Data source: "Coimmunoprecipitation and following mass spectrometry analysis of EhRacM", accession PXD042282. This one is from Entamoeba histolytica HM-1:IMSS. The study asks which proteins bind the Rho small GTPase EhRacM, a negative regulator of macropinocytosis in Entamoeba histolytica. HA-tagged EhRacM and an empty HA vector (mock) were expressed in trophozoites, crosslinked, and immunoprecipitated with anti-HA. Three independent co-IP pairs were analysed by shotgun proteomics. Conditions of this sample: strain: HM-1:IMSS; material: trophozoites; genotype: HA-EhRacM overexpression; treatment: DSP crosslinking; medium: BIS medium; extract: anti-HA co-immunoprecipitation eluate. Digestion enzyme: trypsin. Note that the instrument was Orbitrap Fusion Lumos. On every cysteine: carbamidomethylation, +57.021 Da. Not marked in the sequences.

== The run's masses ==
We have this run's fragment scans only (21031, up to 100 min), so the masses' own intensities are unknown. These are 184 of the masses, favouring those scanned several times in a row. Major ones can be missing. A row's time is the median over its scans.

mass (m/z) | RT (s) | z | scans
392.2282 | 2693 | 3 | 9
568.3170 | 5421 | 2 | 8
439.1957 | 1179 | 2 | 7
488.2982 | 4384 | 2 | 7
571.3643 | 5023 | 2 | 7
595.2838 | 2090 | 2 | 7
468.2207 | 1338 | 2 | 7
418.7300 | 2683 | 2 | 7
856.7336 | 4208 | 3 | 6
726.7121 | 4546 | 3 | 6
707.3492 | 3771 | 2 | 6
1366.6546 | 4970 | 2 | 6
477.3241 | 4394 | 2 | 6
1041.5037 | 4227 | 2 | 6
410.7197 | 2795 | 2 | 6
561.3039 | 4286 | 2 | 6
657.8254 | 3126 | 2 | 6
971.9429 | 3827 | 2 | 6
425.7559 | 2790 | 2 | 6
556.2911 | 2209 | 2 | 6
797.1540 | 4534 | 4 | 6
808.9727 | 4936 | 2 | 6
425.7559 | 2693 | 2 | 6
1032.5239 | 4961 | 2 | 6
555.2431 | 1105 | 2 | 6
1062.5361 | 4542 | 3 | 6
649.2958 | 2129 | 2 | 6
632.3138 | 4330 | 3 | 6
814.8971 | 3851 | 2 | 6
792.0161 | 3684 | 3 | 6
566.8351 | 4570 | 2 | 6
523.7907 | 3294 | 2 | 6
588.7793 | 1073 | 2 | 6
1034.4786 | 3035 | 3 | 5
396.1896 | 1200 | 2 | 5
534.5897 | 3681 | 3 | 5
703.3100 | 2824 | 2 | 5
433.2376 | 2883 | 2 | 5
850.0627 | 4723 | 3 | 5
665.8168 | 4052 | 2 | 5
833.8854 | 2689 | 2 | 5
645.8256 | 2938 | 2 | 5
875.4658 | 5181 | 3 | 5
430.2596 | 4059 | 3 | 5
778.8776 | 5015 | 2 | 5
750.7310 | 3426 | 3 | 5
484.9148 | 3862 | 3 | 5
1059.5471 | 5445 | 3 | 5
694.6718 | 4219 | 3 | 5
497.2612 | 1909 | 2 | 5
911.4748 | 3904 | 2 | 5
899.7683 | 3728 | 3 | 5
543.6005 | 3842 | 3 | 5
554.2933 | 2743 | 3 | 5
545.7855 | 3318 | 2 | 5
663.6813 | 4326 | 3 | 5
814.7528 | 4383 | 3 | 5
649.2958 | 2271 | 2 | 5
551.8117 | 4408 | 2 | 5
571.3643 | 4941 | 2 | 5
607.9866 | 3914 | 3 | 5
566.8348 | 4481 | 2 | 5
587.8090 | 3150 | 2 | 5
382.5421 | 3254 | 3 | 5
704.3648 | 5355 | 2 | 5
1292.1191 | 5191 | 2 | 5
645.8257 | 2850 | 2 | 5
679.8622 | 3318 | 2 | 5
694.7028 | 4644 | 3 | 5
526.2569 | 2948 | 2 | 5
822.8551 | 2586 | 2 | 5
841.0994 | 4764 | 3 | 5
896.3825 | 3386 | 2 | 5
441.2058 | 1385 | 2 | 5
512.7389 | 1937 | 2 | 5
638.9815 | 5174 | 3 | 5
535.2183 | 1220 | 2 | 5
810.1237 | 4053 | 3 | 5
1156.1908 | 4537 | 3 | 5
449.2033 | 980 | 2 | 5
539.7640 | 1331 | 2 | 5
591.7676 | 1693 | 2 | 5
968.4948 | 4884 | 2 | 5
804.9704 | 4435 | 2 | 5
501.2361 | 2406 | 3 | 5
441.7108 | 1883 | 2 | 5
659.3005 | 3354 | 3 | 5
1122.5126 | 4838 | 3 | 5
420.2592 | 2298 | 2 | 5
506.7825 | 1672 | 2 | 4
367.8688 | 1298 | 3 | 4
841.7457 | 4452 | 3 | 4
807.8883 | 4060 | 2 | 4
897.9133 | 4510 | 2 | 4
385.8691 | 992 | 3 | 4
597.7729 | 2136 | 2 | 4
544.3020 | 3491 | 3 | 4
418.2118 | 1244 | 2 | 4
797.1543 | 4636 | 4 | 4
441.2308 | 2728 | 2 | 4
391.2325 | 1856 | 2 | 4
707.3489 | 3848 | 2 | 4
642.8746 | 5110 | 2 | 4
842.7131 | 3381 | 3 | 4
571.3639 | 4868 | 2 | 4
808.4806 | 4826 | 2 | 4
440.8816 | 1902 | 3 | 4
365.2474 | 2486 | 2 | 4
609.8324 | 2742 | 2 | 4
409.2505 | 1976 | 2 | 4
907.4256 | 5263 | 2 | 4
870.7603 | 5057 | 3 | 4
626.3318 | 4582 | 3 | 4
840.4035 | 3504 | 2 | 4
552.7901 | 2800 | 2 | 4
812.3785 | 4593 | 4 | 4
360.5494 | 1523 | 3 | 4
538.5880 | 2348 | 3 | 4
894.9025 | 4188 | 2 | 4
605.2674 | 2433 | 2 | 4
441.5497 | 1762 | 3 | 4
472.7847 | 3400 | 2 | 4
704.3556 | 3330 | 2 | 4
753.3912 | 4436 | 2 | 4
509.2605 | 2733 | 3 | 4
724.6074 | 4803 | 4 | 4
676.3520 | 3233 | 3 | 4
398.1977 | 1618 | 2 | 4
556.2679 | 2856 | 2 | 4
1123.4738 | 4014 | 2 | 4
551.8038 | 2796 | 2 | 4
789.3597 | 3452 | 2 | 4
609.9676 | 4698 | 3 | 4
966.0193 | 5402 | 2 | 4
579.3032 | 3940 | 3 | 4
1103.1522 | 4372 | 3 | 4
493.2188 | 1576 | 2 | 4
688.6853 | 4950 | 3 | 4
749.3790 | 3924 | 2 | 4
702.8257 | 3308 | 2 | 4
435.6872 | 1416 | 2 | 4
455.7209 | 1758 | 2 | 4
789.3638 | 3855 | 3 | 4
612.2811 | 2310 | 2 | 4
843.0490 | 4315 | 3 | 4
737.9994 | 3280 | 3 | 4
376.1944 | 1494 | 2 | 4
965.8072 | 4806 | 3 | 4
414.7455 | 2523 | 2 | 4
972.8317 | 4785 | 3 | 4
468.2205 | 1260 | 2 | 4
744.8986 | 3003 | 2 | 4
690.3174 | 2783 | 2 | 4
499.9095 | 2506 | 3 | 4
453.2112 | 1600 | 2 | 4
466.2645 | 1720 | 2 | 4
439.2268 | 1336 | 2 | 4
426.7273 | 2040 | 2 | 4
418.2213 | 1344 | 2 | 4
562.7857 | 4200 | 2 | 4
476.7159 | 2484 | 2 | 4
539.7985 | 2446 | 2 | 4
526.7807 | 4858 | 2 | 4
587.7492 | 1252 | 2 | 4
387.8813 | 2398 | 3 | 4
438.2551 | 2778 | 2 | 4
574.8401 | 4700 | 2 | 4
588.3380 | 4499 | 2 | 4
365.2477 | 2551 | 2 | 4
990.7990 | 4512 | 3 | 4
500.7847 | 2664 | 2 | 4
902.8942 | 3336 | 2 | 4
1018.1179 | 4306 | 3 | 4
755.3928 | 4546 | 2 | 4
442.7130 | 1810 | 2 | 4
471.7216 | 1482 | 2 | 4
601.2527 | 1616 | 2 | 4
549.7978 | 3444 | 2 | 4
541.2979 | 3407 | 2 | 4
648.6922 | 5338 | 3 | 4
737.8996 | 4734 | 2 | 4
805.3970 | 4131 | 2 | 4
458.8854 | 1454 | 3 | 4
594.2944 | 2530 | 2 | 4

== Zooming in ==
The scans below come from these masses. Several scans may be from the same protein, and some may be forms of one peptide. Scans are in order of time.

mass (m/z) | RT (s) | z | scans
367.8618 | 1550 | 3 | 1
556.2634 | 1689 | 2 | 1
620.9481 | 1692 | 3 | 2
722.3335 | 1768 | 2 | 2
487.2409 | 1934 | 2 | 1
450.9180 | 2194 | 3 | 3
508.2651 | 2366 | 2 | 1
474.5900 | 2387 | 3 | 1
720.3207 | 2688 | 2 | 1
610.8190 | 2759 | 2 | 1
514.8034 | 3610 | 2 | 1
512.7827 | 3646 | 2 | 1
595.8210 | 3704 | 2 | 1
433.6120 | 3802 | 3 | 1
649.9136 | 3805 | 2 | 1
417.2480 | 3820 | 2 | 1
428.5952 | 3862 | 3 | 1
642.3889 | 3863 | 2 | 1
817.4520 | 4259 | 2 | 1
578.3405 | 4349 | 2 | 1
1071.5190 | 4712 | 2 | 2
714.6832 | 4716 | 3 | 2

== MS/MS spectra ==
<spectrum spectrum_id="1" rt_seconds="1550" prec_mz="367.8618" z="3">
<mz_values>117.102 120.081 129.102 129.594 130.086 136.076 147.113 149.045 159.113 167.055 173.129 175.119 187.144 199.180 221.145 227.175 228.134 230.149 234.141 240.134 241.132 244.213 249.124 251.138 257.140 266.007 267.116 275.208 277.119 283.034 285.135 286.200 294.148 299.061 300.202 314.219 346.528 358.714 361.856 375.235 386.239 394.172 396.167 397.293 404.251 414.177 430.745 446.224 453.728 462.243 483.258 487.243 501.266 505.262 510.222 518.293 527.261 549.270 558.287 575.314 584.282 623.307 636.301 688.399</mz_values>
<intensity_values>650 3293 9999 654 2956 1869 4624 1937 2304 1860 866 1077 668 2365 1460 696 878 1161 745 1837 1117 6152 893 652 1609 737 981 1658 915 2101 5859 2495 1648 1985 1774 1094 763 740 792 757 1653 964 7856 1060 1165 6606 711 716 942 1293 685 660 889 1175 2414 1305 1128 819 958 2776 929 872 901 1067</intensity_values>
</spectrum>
Match: HFELGNEKK - almost certain
Protein: 60S ribosomal protein L44, putative (EHI_092120, C4LS99)
Peak labels: 120.081 = imm(F); 129.102 = y1-H2O; 129.594 = y2-NH3++; 130.086 = y1-NH3; 147.113 = y1; 249.124 = int. FE-CO; 251.138 = y4-NH3++; 257.140 = a2; 275.208 = y2; 277.119 = int. FE; 285.135 = b2; 361.856 = parent-H2O+++; 386.239 = y3-H2O; 396.167 = b3-H2O; 404.251 = y3; 414.177 = b3; 501.266 = y4-NH3; 518.293 = y4; 527.261 = b4; 558.287 = y5-NH3; 575.314 = y5; 584.282 = b5; 688.399 = y6

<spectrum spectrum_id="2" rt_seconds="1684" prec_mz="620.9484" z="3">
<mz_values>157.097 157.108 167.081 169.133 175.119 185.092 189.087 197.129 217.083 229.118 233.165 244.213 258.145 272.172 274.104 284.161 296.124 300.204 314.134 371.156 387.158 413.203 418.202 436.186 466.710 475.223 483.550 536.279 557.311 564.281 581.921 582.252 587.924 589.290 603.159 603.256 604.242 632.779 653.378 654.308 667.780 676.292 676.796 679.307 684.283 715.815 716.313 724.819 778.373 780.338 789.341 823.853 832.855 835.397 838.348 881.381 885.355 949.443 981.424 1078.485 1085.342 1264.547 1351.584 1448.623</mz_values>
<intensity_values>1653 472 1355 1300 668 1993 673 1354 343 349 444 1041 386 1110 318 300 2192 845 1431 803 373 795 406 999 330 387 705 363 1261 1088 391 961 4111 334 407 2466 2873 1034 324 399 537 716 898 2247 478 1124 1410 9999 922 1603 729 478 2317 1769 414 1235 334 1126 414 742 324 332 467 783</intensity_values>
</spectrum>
Match: VPSEPSGEENGVDKCEK - almost certain
Protein: Actin-related protein 2/3 complex subunit 4 (EHI_030820, C4LSV0)
Peak labels: 157.097 = int. GV; 167.081 = int. PS-H2O; 169.133 = a2; 185.092 = int. PS; 189.087 = int. SE-CO; 197.129 = b2; 217.083 = int. SE; 258.145 = y2-H2O; 274.104 = int. SGE; 284.161 = b3; 296.124 = int. PSE-H2O; 314.134 = int. PSE; 371.156 = int. EPSG; 413.203 = b4; 418.202 = y7++; 436.186 = y3; 466.710 = y8-NH3++; 475.223 = y8++; 564.281 = y4; 587.924 = y16+++; 632.779 = y11++; 654.308 = b7; 667.780 = y12-NH3++; 676.292 = y12++; 676.796 = y12++ isotope; 679.307 = y5; 715.815 = y13-H2O++; 716.313 = y13-H2O++ isotope; 724.819 = y13++; 778.373 = y6; 780.338 = y14-H2O++; 789.341 = y14++; 823.853 = y15-H2O++; 832.855 = y15++; 835.397 = y7; 881.381 = y16++; 949.443 = y8; 1078.485 = y9; 1264.547 = y11; 1351.584 = y12; 1448.623 = y13

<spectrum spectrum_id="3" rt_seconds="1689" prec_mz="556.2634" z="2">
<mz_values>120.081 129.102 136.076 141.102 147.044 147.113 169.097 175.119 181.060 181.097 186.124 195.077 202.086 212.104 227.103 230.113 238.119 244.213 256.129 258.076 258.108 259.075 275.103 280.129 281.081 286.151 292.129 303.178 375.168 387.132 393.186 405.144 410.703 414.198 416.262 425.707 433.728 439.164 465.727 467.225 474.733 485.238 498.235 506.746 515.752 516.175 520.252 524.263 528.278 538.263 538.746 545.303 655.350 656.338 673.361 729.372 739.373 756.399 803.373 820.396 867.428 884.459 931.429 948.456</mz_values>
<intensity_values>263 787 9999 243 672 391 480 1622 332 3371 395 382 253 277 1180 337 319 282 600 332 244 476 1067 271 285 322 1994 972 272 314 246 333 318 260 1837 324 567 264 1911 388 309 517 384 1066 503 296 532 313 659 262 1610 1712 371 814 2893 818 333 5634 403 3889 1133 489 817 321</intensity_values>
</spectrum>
Match: YQM(ox)QELQR - almost certain
Protein: Uncharacterized protein (EHI_130880, C4LXF6)
Peak labels: 136.076 = imm(Y); 175.119 = y1; 230.113 = int. QE-CO; 258.108 = int. QE; 275.103 = b2-NH3; 286.151 = y2-NH3; 292.129 = b2; 303.178 = y2; 375.168 = b3-CH4SO; 387.132 = int. M(ox)QE-H2O; 405.144 = int. M(ox)QE; 410.703 = y6++; 416.262 = y3; 439.164 = b3; 465.727 = y7-H2O++; 474.733 = y7++; 524.263 = parent-CH4SO++; 528.278 = y4-NH3; 545.303 = y4; 655.350 = y5-H2O; 656.338 = y5-NH3; 673.361 = y5; 756.399 = y6-CH4SO; 803.373 = y6-NH3; 820.396 = y6; 884.459 = y7-CH4SO; 931.429 = y7-NH3; 948.456 = y7

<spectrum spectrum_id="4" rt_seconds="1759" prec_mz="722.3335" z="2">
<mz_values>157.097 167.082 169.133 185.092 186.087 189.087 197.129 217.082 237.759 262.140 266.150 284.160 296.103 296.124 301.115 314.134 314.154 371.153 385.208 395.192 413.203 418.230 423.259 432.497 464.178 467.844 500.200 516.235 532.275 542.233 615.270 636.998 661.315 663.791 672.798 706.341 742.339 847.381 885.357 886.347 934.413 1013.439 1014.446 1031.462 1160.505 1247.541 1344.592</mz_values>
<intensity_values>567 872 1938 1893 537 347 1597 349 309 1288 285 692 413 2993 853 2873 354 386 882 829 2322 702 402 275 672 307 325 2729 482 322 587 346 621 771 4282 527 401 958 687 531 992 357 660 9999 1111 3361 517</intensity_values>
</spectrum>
Against scan 2, the neutral mass is about 417.17 Da lighter. Shared peaks include that scan's b2, b3 and b4. Moved by the same mass: scan 2's y5 to 262.140 (y2 here), y7 to 418.230 (y4 here), y8 to 532.275 (y5 here), y9 to 661.315 (y6 here), y11 to 847.381 (y8 here).
Match: VPSEPSGEENGVDK - almost certain
Protein: Actin-related protein 2/3 complex subunit 4 (EHI_030820, C4LSV0)
Peak labels: 157.097 = int. GV; 167.082 = int. PS-H2O; 169.133 = a2; 185.092 = int. PS; 189.087 = int. SE-CO; 197.129 = b2; 217.082 = int. SE; 262.140 = y2; 266.150 = b3-H2O; 284.160 = b3; 296.124 = int. PSE-H2O; 301.115 = int. ENG; 314.134 = int. PSE; 385.208 = a4; 395.192 = b4-H2O; 413.203 = b4; 418.230 = y4; 500.200 = int. PSGEE; 516.235 = y10++; 532.275 = y5; 615.270 = y12-H2O++; 661.315 = y6; 663.791 = y13-H2O++; 672.798 = y13++; 847.381 = y8; 934.413 = y9; 1014.446 = y10-NH3; 1031.462 = y10; 1160.505 = y11; 1247.541 = y12; 1344.592 = y13

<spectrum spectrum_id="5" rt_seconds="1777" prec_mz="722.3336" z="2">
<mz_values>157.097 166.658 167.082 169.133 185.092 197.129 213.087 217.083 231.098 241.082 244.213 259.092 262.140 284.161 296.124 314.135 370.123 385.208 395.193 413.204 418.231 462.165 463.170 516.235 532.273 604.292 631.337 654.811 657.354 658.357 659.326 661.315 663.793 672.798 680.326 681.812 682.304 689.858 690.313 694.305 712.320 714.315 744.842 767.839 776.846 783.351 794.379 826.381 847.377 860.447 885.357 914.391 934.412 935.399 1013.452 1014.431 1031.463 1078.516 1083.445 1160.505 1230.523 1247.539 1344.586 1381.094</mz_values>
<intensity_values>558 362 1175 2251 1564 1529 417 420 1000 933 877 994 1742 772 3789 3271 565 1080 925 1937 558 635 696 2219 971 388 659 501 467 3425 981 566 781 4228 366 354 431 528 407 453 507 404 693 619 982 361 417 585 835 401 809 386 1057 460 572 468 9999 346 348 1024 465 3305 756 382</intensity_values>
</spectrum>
The same precursor as scan 4 and at about the same time. Shared peaks include scan 4's y8, y9, y10, y10++, y11, y12, y13 and y13++.
Match: VPSEPSGEENGVDK - almost certain
Protein: Actin-related protein 2/3 complex subunit 4 (EHI_030820, C4LSV0)
Peak labels: 157.097 = int. GV; 167.082 = int. PS-H2O; 169.133 = a2; 185.092 = int. PS; 197.129 = b2; 217.083 = int. SE; 231.098 = int. EE-CO; 241.082 = int. EE-H2O; 259.092 = int. EE; 262.140 = y2; 284.161 = b3; 296.124 = int. PSE-H2O; 314.135 = int. PSE; 385.208 = a4; 395.193 = b4-H2O; 413.204 = b4; 418.231 = y4; 516.235 = y10++; 532.273 = y5; 661.315 = y6; 663.793 = y13-H2O++; 672.798 = y13++; 783.351 = b8; 847.377 = y8; 934.412 = y9; 1013.452 = y10-H2O; 1014.431 = y10-NH3; 1031.463 = y10; 1160.505 = y11; 1247.539 = y12; 1344.586 = y13

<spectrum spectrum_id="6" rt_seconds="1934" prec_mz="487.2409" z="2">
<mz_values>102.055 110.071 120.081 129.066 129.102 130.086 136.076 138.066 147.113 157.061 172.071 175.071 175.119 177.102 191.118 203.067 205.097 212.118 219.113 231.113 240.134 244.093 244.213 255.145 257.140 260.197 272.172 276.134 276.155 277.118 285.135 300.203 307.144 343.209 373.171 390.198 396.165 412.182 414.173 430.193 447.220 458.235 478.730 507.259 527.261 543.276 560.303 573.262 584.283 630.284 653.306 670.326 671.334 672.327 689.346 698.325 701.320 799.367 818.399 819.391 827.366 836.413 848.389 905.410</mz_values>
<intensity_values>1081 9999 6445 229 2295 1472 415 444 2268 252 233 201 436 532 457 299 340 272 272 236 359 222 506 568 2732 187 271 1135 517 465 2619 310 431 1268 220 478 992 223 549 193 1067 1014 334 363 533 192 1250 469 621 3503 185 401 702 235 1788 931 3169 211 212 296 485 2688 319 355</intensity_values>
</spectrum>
Compared with scan 1, the neutral mass is about 128.10 Da lighter. Recurring here: that scan's b2, b3, b4, b5 and y1. Moved by the same mass: scan 1's y3 to 276.155 (y2 here), y4 to 390.198 (y3 here), y5 to 447.220 (y4 here), y6 to 560.303 (y5 here).
Match: HFELGNEK - almost certain
Protein: 60S ribosomal protein L44, putative (EHI_092120, C4LS99)
Peak labels: 102.055 = imm(E); 110.071 = imm(H); 120.081 = imm(F); 129.102 = y1-H2O; 130.086 = y1-NH3; 147.113 = y1; 172.071 = int. GN; 244.093 = int. NE; 257.140 = a2; 276.155 = y2; 277.118 = int. FE; 285.135 = b2; 373.171 = y3-NH3; 390.198 = y3; 396.165 = b3-H2O; 414.173 = b3; 430.193 = y4-NH3; 447.220 = y4; 478.730 = parent-NH3++; 527.261 = b4; 543.276 = y5-NH3; 560.303 = y5; 584.283 = b5; 670.326 = a6; 671.334 = y6-H2O; 689.346 = y6; 698.325 = b6; 799.367 = a7; 818.399 = y7-H2O; 819.391 = y7-NH3; 827.366 = b7; 836.413 = y7

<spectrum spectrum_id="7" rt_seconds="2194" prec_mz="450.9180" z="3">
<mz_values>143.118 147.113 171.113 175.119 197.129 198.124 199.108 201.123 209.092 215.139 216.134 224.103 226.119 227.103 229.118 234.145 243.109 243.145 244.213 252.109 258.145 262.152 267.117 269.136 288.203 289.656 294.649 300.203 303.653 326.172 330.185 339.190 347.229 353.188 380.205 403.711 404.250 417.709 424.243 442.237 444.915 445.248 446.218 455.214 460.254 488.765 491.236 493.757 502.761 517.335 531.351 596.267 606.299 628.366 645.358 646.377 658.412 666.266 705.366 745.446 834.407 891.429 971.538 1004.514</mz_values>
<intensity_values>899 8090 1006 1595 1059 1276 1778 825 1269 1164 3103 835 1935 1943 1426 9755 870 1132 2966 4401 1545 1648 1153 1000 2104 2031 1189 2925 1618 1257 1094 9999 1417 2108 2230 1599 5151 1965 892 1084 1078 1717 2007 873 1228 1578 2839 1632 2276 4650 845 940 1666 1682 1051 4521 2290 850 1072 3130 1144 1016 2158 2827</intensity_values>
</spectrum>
Match: HNKPEVELGLSK - almost certain
Protein: Actin-related protein 2/3 complex subunit 4 (EHI_030820, C4LSV0)
Peak labels: 143.118 = int. LG-CO; 147.113 = y1; 171.113 = int. LG; 199.108 = int. PE-CO; 201.123 = int. LS; 209.092 = int. PE-H2O; 216.134 = y2-H2O; 227.103 = int. PE; 229.118 = int. EV; 234.145 = y2; 243.145 = int. NK; 252.109 = b2; 258.145 = int. GLS; 294.649 = b5-H2O++; 303.653 = b5++; 326.172 = int. PEV; 347.229 = y3; 353.188 = b6++; 380.205 = b3; 404.250 = y4; 417.709 = b7++; 444.915 = parent-H2O+++; 445.248 = parent-H2O+++ isotope; 455.214 = int. PEVE; 493.757 = b9-H2O++; 502.761 = b9++; 517.335 = y5; 606.299 = b5; 628.366 = y6-H2O; 646.377 = y6; 705.366 = b6; 745.446 = y7; 834.407 = b7; 971.538 = y9; 1004.514 = b9

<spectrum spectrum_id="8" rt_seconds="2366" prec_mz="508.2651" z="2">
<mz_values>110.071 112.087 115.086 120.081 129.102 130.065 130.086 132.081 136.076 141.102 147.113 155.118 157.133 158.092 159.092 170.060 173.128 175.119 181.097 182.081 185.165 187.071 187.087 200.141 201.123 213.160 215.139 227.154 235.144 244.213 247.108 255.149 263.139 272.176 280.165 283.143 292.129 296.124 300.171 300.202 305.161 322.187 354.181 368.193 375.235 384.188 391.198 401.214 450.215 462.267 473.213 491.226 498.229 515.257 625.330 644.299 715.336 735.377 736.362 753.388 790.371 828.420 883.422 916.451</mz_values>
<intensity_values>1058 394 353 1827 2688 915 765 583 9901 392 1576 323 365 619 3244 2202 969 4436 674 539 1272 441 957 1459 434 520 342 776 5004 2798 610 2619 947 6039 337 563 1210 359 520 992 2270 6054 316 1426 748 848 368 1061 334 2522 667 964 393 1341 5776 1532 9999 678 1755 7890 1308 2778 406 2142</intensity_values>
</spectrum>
Match: VYQYSSIR - almost certain
Protein: Uncharacterized protein (EHI_130880, C4LXF6)
Peak labels: 112.087 = imm(R-NH3); 136.076 = imm(Y); 158.092 = y1-NH3; 175.119 = y1; 235.144 = a2; 263.139 = b2; 368.193 = y6-H2O++; 375.235 = y3; 391.198 = b3; 450.215 = y7-NH3++; 462.267 = y4; 625.330 = y5; 735.377 = y6-H2O; 736.362 = y6-NH3; 753.388 = y6; 916.451 = y7
Probably mixed in: WIAENPER (2+, m/z 507.75): 300.171 = b2; 401.214 = y3; 515.257 = y4; 644.299 = y5; 715.336 = y6; 828.420 = y7

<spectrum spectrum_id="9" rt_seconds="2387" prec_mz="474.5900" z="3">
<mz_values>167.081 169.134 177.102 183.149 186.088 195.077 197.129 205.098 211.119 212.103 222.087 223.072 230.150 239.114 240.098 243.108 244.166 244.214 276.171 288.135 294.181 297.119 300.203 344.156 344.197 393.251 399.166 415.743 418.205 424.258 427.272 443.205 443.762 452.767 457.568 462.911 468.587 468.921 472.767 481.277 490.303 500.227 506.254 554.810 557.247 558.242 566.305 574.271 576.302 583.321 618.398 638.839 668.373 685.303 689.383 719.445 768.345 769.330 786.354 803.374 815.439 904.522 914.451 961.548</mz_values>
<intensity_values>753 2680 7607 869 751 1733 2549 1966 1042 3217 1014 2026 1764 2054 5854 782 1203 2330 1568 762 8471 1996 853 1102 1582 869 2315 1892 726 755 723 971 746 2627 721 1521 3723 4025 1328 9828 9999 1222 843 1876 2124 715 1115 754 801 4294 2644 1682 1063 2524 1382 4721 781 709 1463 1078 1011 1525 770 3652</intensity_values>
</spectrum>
Match: QQGFGGQTKPVFK - almost certain
Protein: 60S ribosomal protein L44, putative (EHI_092120, C4LS99)
Peak labels: 177.102 = int. GF-CO; 186.088 = int. QG; 197.129 = y3++; 205.098 = int. GF; 230.150 = int. TK; 239.114 = b2-H2O; 240.098 = b2-NH3; 243.108 = int. GGQ; 276.171 = y2-H2O; 294.181 = y2; 297.119 = b3-NH3; 344.156 = int. GGQT; 344.197 = int. PVF; 393.251 = y3; 415.743 = y7-NH3++; 424.258 = y7++; 443.205 = b4-H2O; 443.762 = y8-H2O++; 452.767 = y8++; 468.587 = parent-H2O+++; 468.921 = parent-H2O+++ isotope; 472.767 = y9-NH3++; 481.277 = y9++; 490.303 = y4; 500.227 = b5-H2O; 506.254 = b10-H2O++; 554.810 = y10++; 557.247 = b6-H2O; 583.321 = y11++; 618.398 = y5; 638.839 = y12-NH3++; 685.303 = b7-H2O; 719.445 = y6; 786.354 = b8-H2O; 904.522 = y8; 914.451 = b9-H2O; 961.548 = y9

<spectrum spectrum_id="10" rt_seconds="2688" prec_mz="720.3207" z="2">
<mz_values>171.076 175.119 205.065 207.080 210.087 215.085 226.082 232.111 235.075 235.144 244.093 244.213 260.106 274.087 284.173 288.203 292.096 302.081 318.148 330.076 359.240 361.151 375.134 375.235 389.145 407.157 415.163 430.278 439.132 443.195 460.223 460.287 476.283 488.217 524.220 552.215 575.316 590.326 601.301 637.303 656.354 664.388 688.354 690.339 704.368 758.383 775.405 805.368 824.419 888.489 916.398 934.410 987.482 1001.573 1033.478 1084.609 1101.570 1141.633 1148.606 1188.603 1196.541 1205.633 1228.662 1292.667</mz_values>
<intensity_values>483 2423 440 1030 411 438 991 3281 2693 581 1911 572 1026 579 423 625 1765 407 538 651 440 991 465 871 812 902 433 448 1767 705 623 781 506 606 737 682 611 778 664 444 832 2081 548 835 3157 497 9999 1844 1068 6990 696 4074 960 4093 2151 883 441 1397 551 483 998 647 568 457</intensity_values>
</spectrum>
Match: ENYVEDDDATLR - almost certain
Protein: Glycylpeptide N-tetradecanoyltransferase (EHI_159730, C4LX52)
Peak labels: 175.119 = y1; 226.082 = b2-H2O; 244.093 = b2; 288.203 = y2; 389.145 = b3-H2O; 407.157 = b3; 460.287 = y4; 488.217 = b4-H2O; 575.316 = y5; 690.339 = y6; 805.368 = y7; 916.398 = y8-H2O; 934.410 = y8; 1033.478 = y9; 1196.541 = y10
Probably mixed in: M(ox)SGM(ox)LLANNTSIR (2+, m/z 720.35): 235.075 = b2; 292.096 = b3; 375.235 = y3; 439.132 = b4; 476.283 = y4; 552.215 = b5; 590.326 = y5; 704.368 = y6; 775.405 = y7; 888.489 = y8; 1001.573 = y9; 1148.606 = y10; 1205.633 = y11; 1292.667 = y12

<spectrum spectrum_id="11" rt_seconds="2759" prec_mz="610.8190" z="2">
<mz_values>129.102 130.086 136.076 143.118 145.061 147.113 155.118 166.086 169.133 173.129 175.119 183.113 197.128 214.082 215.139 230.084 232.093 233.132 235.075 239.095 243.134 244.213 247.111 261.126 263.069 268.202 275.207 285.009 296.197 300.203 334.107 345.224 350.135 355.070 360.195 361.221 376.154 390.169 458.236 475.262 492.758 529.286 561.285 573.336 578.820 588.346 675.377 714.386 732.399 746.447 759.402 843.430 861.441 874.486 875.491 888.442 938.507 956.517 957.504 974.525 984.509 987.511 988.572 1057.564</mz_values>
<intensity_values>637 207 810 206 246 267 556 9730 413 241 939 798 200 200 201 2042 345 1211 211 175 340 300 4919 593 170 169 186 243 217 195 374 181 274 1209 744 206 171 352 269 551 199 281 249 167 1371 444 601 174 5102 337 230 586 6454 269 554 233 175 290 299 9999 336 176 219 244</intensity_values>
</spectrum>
Match: VM(ox)IEGSINSVR - almost certain
Protein: Actin-related protein 2/3 complex subunit 4 (EHI_030820, C4LSV0)
Peak labels: 145.061 = int. GS; 175.119 = y1; 183.113 = b2-CH4SO; 215.139 = int. IE-CO; 233.132 = int. M(ox)I-CO; 243.134 = int. IE; 247.111 = b2; 261.126 = int. M(ox)I; 296.197 = b3-CH4SO; 360.195 = b3; 361.221 = y3; 390.169 = int. M(ox)IE; 458.236 = y4-NH3; 475.262 = y4; 529.286 = y10-CH4SO++; 561.285 = y10++; 578.820 = parent-CH4SO++; 588.346 = y5; 675.377 = y6; 714.386 = y7-H2O; 732.399 = y7; 843.430 = y8-H2O; 861.441 = y8; 956.517 = y9-H2O; 957.504 = y9-NH3; 974.525 = y9; 1057.564 = y10-CH4SO

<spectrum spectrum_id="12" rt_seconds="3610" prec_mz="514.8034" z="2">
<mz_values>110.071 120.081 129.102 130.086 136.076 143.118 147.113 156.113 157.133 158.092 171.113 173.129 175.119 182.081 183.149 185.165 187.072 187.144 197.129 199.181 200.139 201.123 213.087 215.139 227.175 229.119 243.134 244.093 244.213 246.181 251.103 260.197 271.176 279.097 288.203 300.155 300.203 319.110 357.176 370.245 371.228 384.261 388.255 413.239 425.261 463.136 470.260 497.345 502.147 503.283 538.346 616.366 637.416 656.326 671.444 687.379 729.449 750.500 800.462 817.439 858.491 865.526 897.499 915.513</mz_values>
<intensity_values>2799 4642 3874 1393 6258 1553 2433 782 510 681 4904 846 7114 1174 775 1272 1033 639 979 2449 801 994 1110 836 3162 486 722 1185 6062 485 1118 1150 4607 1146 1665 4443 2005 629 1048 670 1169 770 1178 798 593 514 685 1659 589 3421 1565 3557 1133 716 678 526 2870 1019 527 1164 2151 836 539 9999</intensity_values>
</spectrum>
Match: IGELIDQLK - almost certain
Protein: Ras guanine nucleotide exchange factor, putative (EHI_113430, C4M9W1)
Peak labels: 129.102 = y1-H2O; 130.086 = y1-NH3; 143.118 = a2; 147.113 = y1; 171.113 = b2; 260.197 = y2; 300.155 = b3; 357.176 = int. IDQ; 370.245 = y3-H2O; 371.228 = y3-NH3; 388.255 = y3; 413.239 = b4; 470.260 = int. LIDQ; 503.283 = y4; 616.366 = y5; 729.449 = y6; 858.491 = y7; 897.499 = y8-H2O; 915.513 = y8

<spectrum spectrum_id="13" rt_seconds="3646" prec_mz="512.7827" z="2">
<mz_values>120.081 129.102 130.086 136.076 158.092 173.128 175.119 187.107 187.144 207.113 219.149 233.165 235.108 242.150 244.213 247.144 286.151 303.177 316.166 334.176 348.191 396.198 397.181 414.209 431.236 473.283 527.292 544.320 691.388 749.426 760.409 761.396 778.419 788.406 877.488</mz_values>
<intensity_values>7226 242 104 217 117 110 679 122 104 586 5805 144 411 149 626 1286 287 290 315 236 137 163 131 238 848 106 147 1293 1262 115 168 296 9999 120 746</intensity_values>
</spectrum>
Match: FVSFLQQR - almost certain
Protein: Actin-related protein 2/3 complex subunit 4 (EHI_030820, C4LSV0)
Peak labels: 120.081 = imm(F); 158.092 = y1-NH3; 175.119 = y1; 187.107 = int. VS; 207.113 = int. SF-CO; 219.149 = a2; 235.108 = int. SF; 242.150 = int. LQ; 247.144 = b2; 286.151 = y2-NH3; 303.177 = y2; 316.166 = b3-H2O; 334.176 = b3; 348.191 = int. SFL; 414.209 = y3-NH3; 431.236 = y3; 527.292 = y4-NH3; 544.320 = y4; 691.388 = y5; 760.409 = y6-H2O; 761.396 = y6-NH3; 778.419 = y6; 877.488 = y7

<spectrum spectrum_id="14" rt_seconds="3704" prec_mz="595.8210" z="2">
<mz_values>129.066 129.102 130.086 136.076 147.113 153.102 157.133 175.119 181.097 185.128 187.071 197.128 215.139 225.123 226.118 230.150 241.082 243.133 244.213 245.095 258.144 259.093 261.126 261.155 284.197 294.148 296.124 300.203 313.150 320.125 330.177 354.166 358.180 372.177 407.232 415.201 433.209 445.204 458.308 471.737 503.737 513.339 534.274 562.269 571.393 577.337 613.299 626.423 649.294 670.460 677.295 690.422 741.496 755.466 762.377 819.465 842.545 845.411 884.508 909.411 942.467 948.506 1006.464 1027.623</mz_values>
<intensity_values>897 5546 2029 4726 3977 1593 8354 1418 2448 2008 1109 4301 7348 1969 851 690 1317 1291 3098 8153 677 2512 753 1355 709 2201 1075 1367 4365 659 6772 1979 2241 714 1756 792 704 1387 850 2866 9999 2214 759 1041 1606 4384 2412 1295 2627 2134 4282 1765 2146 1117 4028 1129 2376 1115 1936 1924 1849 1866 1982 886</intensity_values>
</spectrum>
Match: EIEEIGLLM(ox)K - almost certain
Protein: Uncharacterized protein (EHI_130880, C4LXF6)
Peak labels: 129.102 = y1-H2O; 130.086 = y1-NH3; 147.113 = y1; 215.139 = a2; 225.123 = b2-H2O; 230.150 = y2-CH4SO; 243.133 = b2; 284.197 = int. IGL; 294.148 = y2; 354.166 = b3-H2O; 372.177 = b3; 407.232 = y3; 513.339 = y5-CH4SO; 577.337 = y5; 626.423 = y6-CH4SO; 690.422 = y6; 755.466 = y7-CH4SO; 819.465 = y7; 884.508 = y8-CH4SO; 948.506 = y8

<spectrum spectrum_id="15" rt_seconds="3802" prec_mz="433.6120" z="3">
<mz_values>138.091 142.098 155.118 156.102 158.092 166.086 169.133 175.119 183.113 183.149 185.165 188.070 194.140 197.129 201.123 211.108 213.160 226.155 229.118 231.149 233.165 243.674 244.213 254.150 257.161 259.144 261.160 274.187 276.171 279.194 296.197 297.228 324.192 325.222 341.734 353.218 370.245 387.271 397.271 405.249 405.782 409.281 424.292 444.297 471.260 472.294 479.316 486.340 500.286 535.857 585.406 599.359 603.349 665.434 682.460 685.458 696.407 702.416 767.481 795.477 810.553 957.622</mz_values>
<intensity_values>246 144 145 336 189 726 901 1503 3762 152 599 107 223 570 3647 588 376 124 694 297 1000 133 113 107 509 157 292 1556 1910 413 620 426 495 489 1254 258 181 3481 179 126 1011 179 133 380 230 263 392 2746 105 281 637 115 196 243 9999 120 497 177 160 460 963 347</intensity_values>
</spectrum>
Match: EVIFKPVVIVR - almost certain
Protein: Actin-related protein 2/3 complex subunit 4 (EHI_030820, C4LSV0)
Peak labels: 158.092 = y1-NH3; 169.133 = int. PV-CO; 175.119 = y1; 185.165 = int. VI-CO; 194.140 = y3++; 197.129 = int. PV; 201.123 = a2; 211.108 = b2-H2O; 213.160 = int. VI; 226.155 = int. KP; 229.118 = b2; 233.165 = int. IF-CO; 243.674 = y4++; 257.161 = y2-NH3; 261.160 = int. IF; 274.187 = y2; 276.171 = int. FK; 296.197 = int. PVV; 324.192 = b3-H2O; 325.222 = int. KPV; 341.734 = y6++; 370.245 = y3-NH3; 387.271 = y3; 397.271 = y7-NH3++; 405.782 = y7++; 409.281 = int. PVVI; 424.292 = int. KPVV; 471.260 = b4-H2O; 472.294 = int. FKPV; 479.316 = y8++; 486.340 = y4; 535.857 = y9++; 585.406 = y5; 599.359 = b5-H2O; 665.434 = y6-NH3; 682.460 = y6; 696.407 = b6-H2O; 795.477 = b7-H2O; 810.553 = y7; 957.622 = y8

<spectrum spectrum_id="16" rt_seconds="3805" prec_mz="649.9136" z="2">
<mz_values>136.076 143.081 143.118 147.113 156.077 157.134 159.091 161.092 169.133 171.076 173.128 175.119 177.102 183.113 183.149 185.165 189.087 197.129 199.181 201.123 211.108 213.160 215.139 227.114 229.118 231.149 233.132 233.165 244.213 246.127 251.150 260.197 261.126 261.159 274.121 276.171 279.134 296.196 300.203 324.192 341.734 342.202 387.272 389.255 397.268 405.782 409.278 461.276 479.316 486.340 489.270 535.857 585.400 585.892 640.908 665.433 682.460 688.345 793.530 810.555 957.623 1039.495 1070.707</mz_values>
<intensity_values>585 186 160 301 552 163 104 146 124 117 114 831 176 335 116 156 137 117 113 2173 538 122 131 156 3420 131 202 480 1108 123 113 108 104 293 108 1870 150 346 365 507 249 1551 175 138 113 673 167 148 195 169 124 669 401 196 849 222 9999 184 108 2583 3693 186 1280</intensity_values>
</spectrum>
Same neutral mass as scan 15, at another charge and at about the same time. Recurring here: that scan's y4, y6, y6++, y7, y7++, y8, y8++ and y9++.
Match: EVIFKPVVIVR - almost certain
Protein: Actin-related protein 2/3 complex subunit 4 (EHI_030820, C4LSV0)
Peak labels: 169.133 = int. PV-CO; 175.119 = y1; 185.165 = int. VI-CO; 197.129 = int. PV; 201.123 = a2; 211.108 = b2-H2O; 213.160 = int. VI; 229.118 = b2; 233.165 = int. IF-CO; 261.159 = int. IF; 276.171 = int. FK; 296.196 = int. PVV; 324.192 = b3-H2O; 341.734 = y6++; 342.202 = b3; 387.272 = y3; 389.255 = int. IFK; 397.268 = y7-NH3++; 405.782 = y7++; 409.278 = int. PVVI; 461.276 = a4; 479.316 = y8++; 486.340 = y4; 489.270 = b4; 535.857 = y9++; 640.908 = parent-H2O++; 665.433 = y6-NH3; 682.460 = y6; 793.530 = y7-NH3; 810.555 = y7; 957.623 = y8; 1070.707 = y9

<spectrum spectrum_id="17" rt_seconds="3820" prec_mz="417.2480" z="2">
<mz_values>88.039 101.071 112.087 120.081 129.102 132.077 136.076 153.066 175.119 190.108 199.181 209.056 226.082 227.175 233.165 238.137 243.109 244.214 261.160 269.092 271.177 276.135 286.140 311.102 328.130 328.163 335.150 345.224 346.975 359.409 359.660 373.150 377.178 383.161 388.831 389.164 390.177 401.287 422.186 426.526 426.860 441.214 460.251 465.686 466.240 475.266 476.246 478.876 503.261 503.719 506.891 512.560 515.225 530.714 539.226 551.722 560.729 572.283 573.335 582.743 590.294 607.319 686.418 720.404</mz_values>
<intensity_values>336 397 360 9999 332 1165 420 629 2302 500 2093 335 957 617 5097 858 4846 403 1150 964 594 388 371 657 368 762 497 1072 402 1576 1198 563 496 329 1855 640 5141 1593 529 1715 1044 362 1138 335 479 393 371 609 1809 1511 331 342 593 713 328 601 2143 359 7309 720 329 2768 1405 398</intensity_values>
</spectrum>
Match: unknown

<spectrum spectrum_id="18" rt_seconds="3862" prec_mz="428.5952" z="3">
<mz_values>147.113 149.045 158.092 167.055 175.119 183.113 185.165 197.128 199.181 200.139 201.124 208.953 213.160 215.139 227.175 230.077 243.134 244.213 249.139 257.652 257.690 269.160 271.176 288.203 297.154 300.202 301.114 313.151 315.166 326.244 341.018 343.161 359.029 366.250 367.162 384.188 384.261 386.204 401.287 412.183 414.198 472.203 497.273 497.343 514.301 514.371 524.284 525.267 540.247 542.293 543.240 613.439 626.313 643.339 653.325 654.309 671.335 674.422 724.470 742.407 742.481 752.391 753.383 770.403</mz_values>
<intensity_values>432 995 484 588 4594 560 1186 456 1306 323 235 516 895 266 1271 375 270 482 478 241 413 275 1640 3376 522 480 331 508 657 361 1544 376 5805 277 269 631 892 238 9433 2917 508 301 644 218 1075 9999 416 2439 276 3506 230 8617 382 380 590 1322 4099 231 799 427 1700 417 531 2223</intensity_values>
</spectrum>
Match: KADNLEVILLR - almost certain
Protein: Actin-related protein 2/3 complex subunit 4 (EHI_030820, C4LSV0)
Peak labels: 158.092 = y1-NH3; 175.119 = y1; 183.113 = b2-NH3; 185.165 = int. VI-CO; 199.181 = int. IL-CO; 200.139 = b2; 213.160 = int. VI; 215.139 = int. LE-CO; 227.175 = int. IL; 230.077 = int. DN; 243.134 = int. LE; 257.690 = y4++; 271.176 = y2-NH3; 288.203 = y2; 297.154 = b3-H2O; 301.114 = int. ADN; 315.166 = b3; 326.244 = int. VIL; 343.161 = int. DNL; 384.261 = y3-NH3; 401.287 = y3; 412.183 = b4-NH3; 414.198 = int. ADNL; 472.203 = int. DNLE; 497.343 = y4-NH3; 514.301 = a5; 514.371 = y4; 524.284 = b5-H2O; 525.267 = b5-NH3; 542.293 = b5; 613.439 = y5; 643.339 = a6; 653.325 = b6-H2O; 654.309 = b6-NH3; 671.335 = b6; 724.470 = y6-H2O; 742.407 = a7; 742.481 = y6; 752.391 = b7-H2O; 753.383 = b7-NH3; 770.403 = b7

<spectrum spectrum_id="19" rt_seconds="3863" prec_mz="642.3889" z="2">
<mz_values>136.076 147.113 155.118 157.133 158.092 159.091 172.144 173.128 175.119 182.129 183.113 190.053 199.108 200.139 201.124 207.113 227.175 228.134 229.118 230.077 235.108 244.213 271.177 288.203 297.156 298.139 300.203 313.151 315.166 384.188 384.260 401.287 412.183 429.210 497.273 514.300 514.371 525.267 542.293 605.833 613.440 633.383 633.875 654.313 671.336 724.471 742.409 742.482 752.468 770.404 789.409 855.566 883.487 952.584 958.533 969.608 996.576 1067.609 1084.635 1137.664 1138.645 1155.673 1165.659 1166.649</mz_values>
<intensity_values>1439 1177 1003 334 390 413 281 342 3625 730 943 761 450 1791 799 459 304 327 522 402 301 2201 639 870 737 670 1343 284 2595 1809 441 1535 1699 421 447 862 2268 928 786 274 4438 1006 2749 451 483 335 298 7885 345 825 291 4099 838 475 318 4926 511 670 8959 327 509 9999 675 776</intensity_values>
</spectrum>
Same neutral mass as scan 18, at another charge and at about the same time. Shared peaks include that scan's b6, b7, y1, y2, y3, y4, y5 and y6.
Match: KADNLEVILLR - almost certain
Protein: Actin-related protein 2/3 complex subunit 4 (EHI_030820, C4LSV0)
Peak labels: 158.092 = y1-NH3; 172.144 = a2; 175.119 = y1; 182.129 = b2-H2O; 183.113 = b2-NH3; 200.139 = b2; 201.124 = int. EV-CO; 227.175 = int. IL; 228.134 = int. NL; 229.118 = int. EV; 230.077 = int. DN; 271.177 = y2-NH3; 288.203 = y2; 297.156 = b3-H2O; 298.139 = b3-NH3; 315.166 = b3; 384.260 = y3-NH3; 401.287 = y3; 412.183 = b4-NH3; 429.210 = b4; 514.300 = a5; 514.371 = y4; 525.267 = b5-NH3; 542.293 = b5; 613.440 = y5; 633.383 = parent-H2O++; 633.875 = parent-NH3++; 654.313 = b6-NH3; 671.336 = b6; 724.471 = y6-H2O; 742.409 = a7; 742.482 = y6; 770.404 = b7; 855.566 = y7; 883.487 = b8; 952.584 = y8-NH3; 969.608 = y8; 996.576 = b9; 1067.609 = y9-NH3; 1084.635 = y9; 1137.664 = y10-H2O; 1138.645 = y10-NH3; 1155.673 = y10

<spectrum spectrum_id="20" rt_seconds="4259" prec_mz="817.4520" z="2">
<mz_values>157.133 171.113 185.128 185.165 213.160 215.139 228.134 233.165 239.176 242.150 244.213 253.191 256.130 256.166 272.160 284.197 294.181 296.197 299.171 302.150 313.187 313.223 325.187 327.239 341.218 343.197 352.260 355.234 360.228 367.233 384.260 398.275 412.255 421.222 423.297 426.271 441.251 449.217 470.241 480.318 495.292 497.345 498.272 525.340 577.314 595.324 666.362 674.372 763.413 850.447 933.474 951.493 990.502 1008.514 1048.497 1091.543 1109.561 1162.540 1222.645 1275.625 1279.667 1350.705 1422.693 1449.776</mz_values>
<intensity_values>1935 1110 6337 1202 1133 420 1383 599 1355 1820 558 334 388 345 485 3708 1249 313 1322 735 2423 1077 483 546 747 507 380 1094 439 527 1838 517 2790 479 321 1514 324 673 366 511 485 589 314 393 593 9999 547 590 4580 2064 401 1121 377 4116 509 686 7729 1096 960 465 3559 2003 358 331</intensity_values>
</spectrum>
Match: IAVAGITGTSPAPGFFK - almost certain
Protein: Actin-related protein 2/3 complex subunit 4 (EHI_030820, C4LSV0)
Peak labels: 157.133 = a2; 171.113 = int. AV; 185.128 = b2; 215.139 = int. IT; 228.134 = int. VAG; 242.150 = int. AVA; 256.130 = int. SPA; 272.160 = int. GIT; 284.197 = b3; 294.181 = y2; 299.171 = int. AVAG; 302.150 = int. PGF; 327.239 = a4; 341.218 = int. VAGI; 343.197 = int. AGIT; 355.234 = b4; 384.260 = a5; 412.255 = b5; 441.251 = y3; 449.217 = int. PGFF; 470.241 = int. PAPGF; 497.345 = a6; 498.272 = y4; 525.340 = b6; 595.324 = y5; 666.362 = y6; 763.413 = y7; 850.447 = y8; 933.474 = y9-H2O; 951.493 = y9; 990.502 = y10-H2O; 1008.514 = y10; 1091.543 = y11-H2O; 1109.561 = y11; 1222.645 = y12; 1279.667 = y13; 1350.705 = y14; 1449.776 = y15
Probably mixed in: VIFLNDCVGEEVIK (2+, m/z 817.93): 213.160 = b2; 360.228 = b3; 674.372 = y6; 1048.497 = y9; 1162.540 = y10; 1275.625 = y11; 1422.693 = y12

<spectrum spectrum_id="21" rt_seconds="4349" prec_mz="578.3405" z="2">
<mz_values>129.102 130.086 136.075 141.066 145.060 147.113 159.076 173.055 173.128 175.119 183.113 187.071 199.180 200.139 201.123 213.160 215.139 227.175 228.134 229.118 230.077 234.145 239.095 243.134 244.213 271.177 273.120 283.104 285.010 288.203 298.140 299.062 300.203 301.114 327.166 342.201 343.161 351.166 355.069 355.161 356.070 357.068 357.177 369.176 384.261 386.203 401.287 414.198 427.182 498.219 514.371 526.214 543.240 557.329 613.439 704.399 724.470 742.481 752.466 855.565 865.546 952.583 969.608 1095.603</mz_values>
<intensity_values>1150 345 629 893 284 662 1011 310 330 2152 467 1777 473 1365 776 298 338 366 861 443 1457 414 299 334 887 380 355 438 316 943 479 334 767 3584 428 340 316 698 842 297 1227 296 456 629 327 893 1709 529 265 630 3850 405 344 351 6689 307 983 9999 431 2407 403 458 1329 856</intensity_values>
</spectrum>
Compared with scan 19, the neutral mass is about 128.10 Da lighter. The peaks in common include scan 19's y1, y2, y3, y4, y5, y6, y7 and y8. Moved by the same mass: scan 19's b3 to 187.071 (b2 here), b4 to 301.114 (b3 here), b5 to 414.198 (b4 here), b6 to 543.240 (b5 here).
Match: ADNLEVILLR - almost certain
Protein: Actin-related protein 2/3 complex subunit 4 (EHI_030820, C4LSV0)
Peak labels: 159.076 = a2; 175.119 = y1; 187.071 = b2; 199.180 = int. IL-CO; 200.139 = int. NL-CO; 201.123 = int. EV-CO; 213.160 = int. VI; 215.139 = int. LE-CO; 227.175 = int. IL; 228.134 = int. NL; 229.118 = int. EV; 230.077 = int. DN; 243.134 = int. LE; 271.177 = y2-NH3; 273.120 = a3; 283.104 = b3-H2O; 288.203 = y2; 301.114 = b3; 342.201 = int. LEV; 343.161 = int. DNL; 357.177 = int. NLE; 384.261 = y3-NH3; 386.203 = a4; 401.287 = y3; 414.198 = b4; 514.371 = y4; 526.214 = b5-NH3; 543.240 = b5; 613.439 = y5; 724.470 = y6-H2O; 742.481 = y6; 855.565 = y7; 952.583 = y8-NH3; 969.608 = y8

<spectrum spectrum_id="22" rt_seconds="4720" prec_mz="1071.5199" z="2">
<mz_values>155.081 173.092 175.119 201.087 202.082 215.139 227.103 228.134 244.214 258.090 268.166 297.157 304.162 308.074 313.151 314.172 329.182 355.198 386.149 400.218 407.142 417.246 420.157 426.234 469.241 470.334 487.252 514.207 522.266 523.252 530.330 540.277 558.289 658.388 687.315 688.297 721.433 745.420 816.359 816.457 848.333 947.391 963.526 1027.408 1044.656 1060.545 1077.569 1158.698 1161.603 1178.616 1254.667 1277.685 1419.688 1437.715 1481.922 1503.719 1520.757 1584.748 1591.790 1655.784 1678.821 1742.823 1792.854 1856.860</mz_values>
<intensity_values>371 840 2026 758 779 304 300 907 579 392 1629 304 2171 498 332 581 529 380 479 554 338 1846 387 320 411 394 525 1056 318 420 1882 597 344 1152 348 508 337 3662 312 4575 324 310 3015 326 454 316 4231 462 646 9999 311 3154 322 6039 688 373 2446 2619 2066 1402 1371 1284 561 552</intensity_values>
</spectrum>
Match: ATLNSAM(ox)CVTNFASQLIER - almost certain
Protein: Actin-related protein 2/3 complex subunit 4 (EHI_030820, C4LSV0)
Peak labels: 155.081 = b2-H2O; 173.092 = b2; 175.119 = y1; 202.082 = int. NS; 215.139 = int. TL; 228.134 = int. LN; 268.166 = b3-H2O; 304.162 = y2; 308.074 = int. M(ox)C; 329.182 = int. TLN; 400.218 = b4; 407.142 = int. M(ox)CV; 417.246 = y3; 420.157 = int. NSAM(ox); 469.241 = b5-H2O; 487.252 = b5; 530.330 = y4; 540.277 = b6-H2O; 558.289 = b6; 658.388 = y5; 687.315 = b7-H2O; 688.297 = b7-NH3; 745.420 = y6; 816.457 = y7; 848.333 = b8-NH3; 947.391 = b9-NH3; 963.526 = y8; 1060.545 = y9-NH3; 1077.569 = y9; 1178.616 = y10; 1277.685 = y11; 1437.715 = y12; 1520.757 = y13-CH4SO; 1584.748 = y13; 1591.790 = y14-CH4SO; 1655.784 = y14; 1678.821 = y15-CH4SO; 1742.823 = y15; 1792.854 = y16-CH4SO; 1856.860 = y16

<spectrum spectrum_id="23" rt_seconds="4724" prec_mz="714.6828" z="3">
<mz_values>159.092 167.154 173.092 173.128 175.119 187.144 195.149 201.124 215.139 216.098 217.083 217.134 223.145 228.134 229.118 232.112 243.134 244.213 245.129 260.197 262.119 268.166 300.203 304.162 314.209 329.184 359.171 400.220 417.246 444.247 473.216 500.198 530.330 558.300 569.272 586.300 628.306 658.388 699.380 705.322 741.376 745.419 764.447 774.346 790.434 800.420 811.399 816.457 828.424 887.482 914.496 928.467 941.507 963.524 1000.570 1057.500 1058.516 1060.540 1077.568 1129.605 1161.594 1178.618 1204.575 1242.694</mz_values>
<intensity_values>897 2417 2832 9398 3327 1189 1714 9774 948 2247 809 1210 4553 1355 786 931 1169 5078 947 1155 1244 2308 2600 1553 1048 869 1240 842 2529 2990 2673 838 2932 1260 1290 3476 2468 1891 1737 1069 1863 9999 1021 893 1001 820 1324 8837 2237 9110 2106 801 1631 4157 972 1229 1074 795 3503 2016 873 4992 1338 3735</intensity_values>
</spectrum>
Same neutral mass as scan 22, at another charge and at about the same time. Recurring here: scan 22's y3, y4, y5, y6, y7, y8, y9 and y10.
Match: ATLNSAM(ox)CVTNFASQLIER - almost certain
Protein: Actin-related protein 2/3 complex subunit 4 (EHI_030820, C4LSV0)
Peak labels: 173.092 = b2; 175.119 = y1; 268.166 = b3-H2O; 304.162 = y2; 329.184 = int. TLN; 400.220 = b4; 417.246 = y3; 530.330 = y4; 658.388 = y5; 705.322 = b7; 745.419 = y6; 816.457 = y7; 963.524 = y8; 1060.540 = y9-NH3; 1077.568 = y9; 1161.594 = y10-NH3; 1178.618 = y10

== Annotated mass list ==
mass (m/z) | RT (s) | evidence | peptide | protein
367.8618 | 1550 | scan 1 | HFELGNEKK | 60S ribosomal protein L44, putative (C4LS99)
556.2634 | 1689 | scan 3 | YQM(ox)QELQR | Uncharacterized protein (C4LXF6)
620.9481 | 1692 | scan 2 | VPSEPSGEENGVDKCEK | Actin-related protein 2/3 complex subunit 4 (C4LSV0)
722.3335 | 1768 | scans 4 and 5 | VPSEPSGEENGVDK | Actin-related protein 2/3 complex subunit 4 (C4LSV0)
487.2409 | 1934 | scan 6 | HFELGNEK | 60S ribosomal protein L44, putative (C4LS99)
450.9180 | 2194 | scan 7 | HNKPEVELGLSK | Actin-related protein 2/3 complex subunit 4 (C4LSV0)
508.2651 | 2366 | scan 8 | VYQYSSIR | Uncharacterized protein (C4LXF6)
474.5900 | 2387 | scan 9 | QQGFGGQTKPVFK | 60S ribosomal protein L44, putative (C4LS99)
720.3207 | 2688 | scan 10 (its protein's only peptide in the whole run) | ENYVEDDDATLR | Glycylpeptide N-tetradecanoyltransferase (C4LX52) (rests on one peptide)
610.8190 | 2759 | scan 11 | VM(ox)IEGSINSVR | Actin-related protein 2/3 complex subunit 4 (C4LSV0)
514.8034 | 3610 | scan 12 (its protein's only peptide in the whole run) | IGELIDQLK | Ras guanine nucleotide exchange factor, putative (C4M9W1) (rests on one peptide)
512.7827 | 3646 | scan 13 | FVSFLQQR | Actin-related protein 2/3 complex subunit 4 (C4LSV0)
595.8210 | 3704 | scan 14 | EIEEIGLLM(ox)K | Uncharacterized protein (C4LXF6)
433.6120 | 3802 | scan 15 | EVIFKPVVIVR | Actin-related protein 2/3 complex subunit 4 (C4LSV0)
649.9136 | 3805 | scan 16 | EVIFKPVVIVR | Actin-related protein 2/3 complex subunit 4 (C4LSV0)
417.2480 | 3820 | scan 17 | unassigned | -
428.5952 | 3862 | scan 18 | KADNLEVILLR | Actin-related protein 2/3 complex subunit 4 (C4LSV0)
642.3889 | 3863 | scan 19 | KADNLEVILLR | Actin-related protein 2/3 complex subunit 4 (C4LSV0)
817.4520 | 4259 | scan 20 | IAVAGITGTSPAPGFFK | Actin-related protein 2/3 complex subunit 4 (C4LSV0)
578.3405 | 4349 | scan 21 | ADNLEVILLR | Actin-related protein 2/3 complex subunit 4 (C4LSV0)
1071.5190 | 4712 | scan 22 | ATLNSAM(ox)CVTNFASQLIER | Actin-related protein 2/3 complex subunit 4 (C4LSV0)
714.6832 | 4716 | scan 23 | ATLNSAM(ox)CVTNFASQLIER | Actin-related protein 2/3 complex subunit 4 (C4LSV0)

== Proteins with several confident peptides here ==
- Scans 1, 6 and 9: 3 peptides of 60S ribosomal protein L44, putative (EHI_092120, C4LS99). These scans cover residues 45-57 and 88-96 of its 98 residues.
- Scans 2, 4, 5, 7, 11, 13, 15, 16, 18, 19, 20, 21, 22 and 23: 10 peptides of Actin-related protein 2/3 complex subunit 4 (EHI_030820, C4LSV0). These scans cover residues 14-83, 90-100, 102-109 and 171-187 of its 191 residues.
- Scans 3, 8 and 14: 3 peptides of Uncharacterized protein (EHI_130880, C4LXF6). These scans cover residues 64-73, 79-86 and 341-348 of its 503 residues.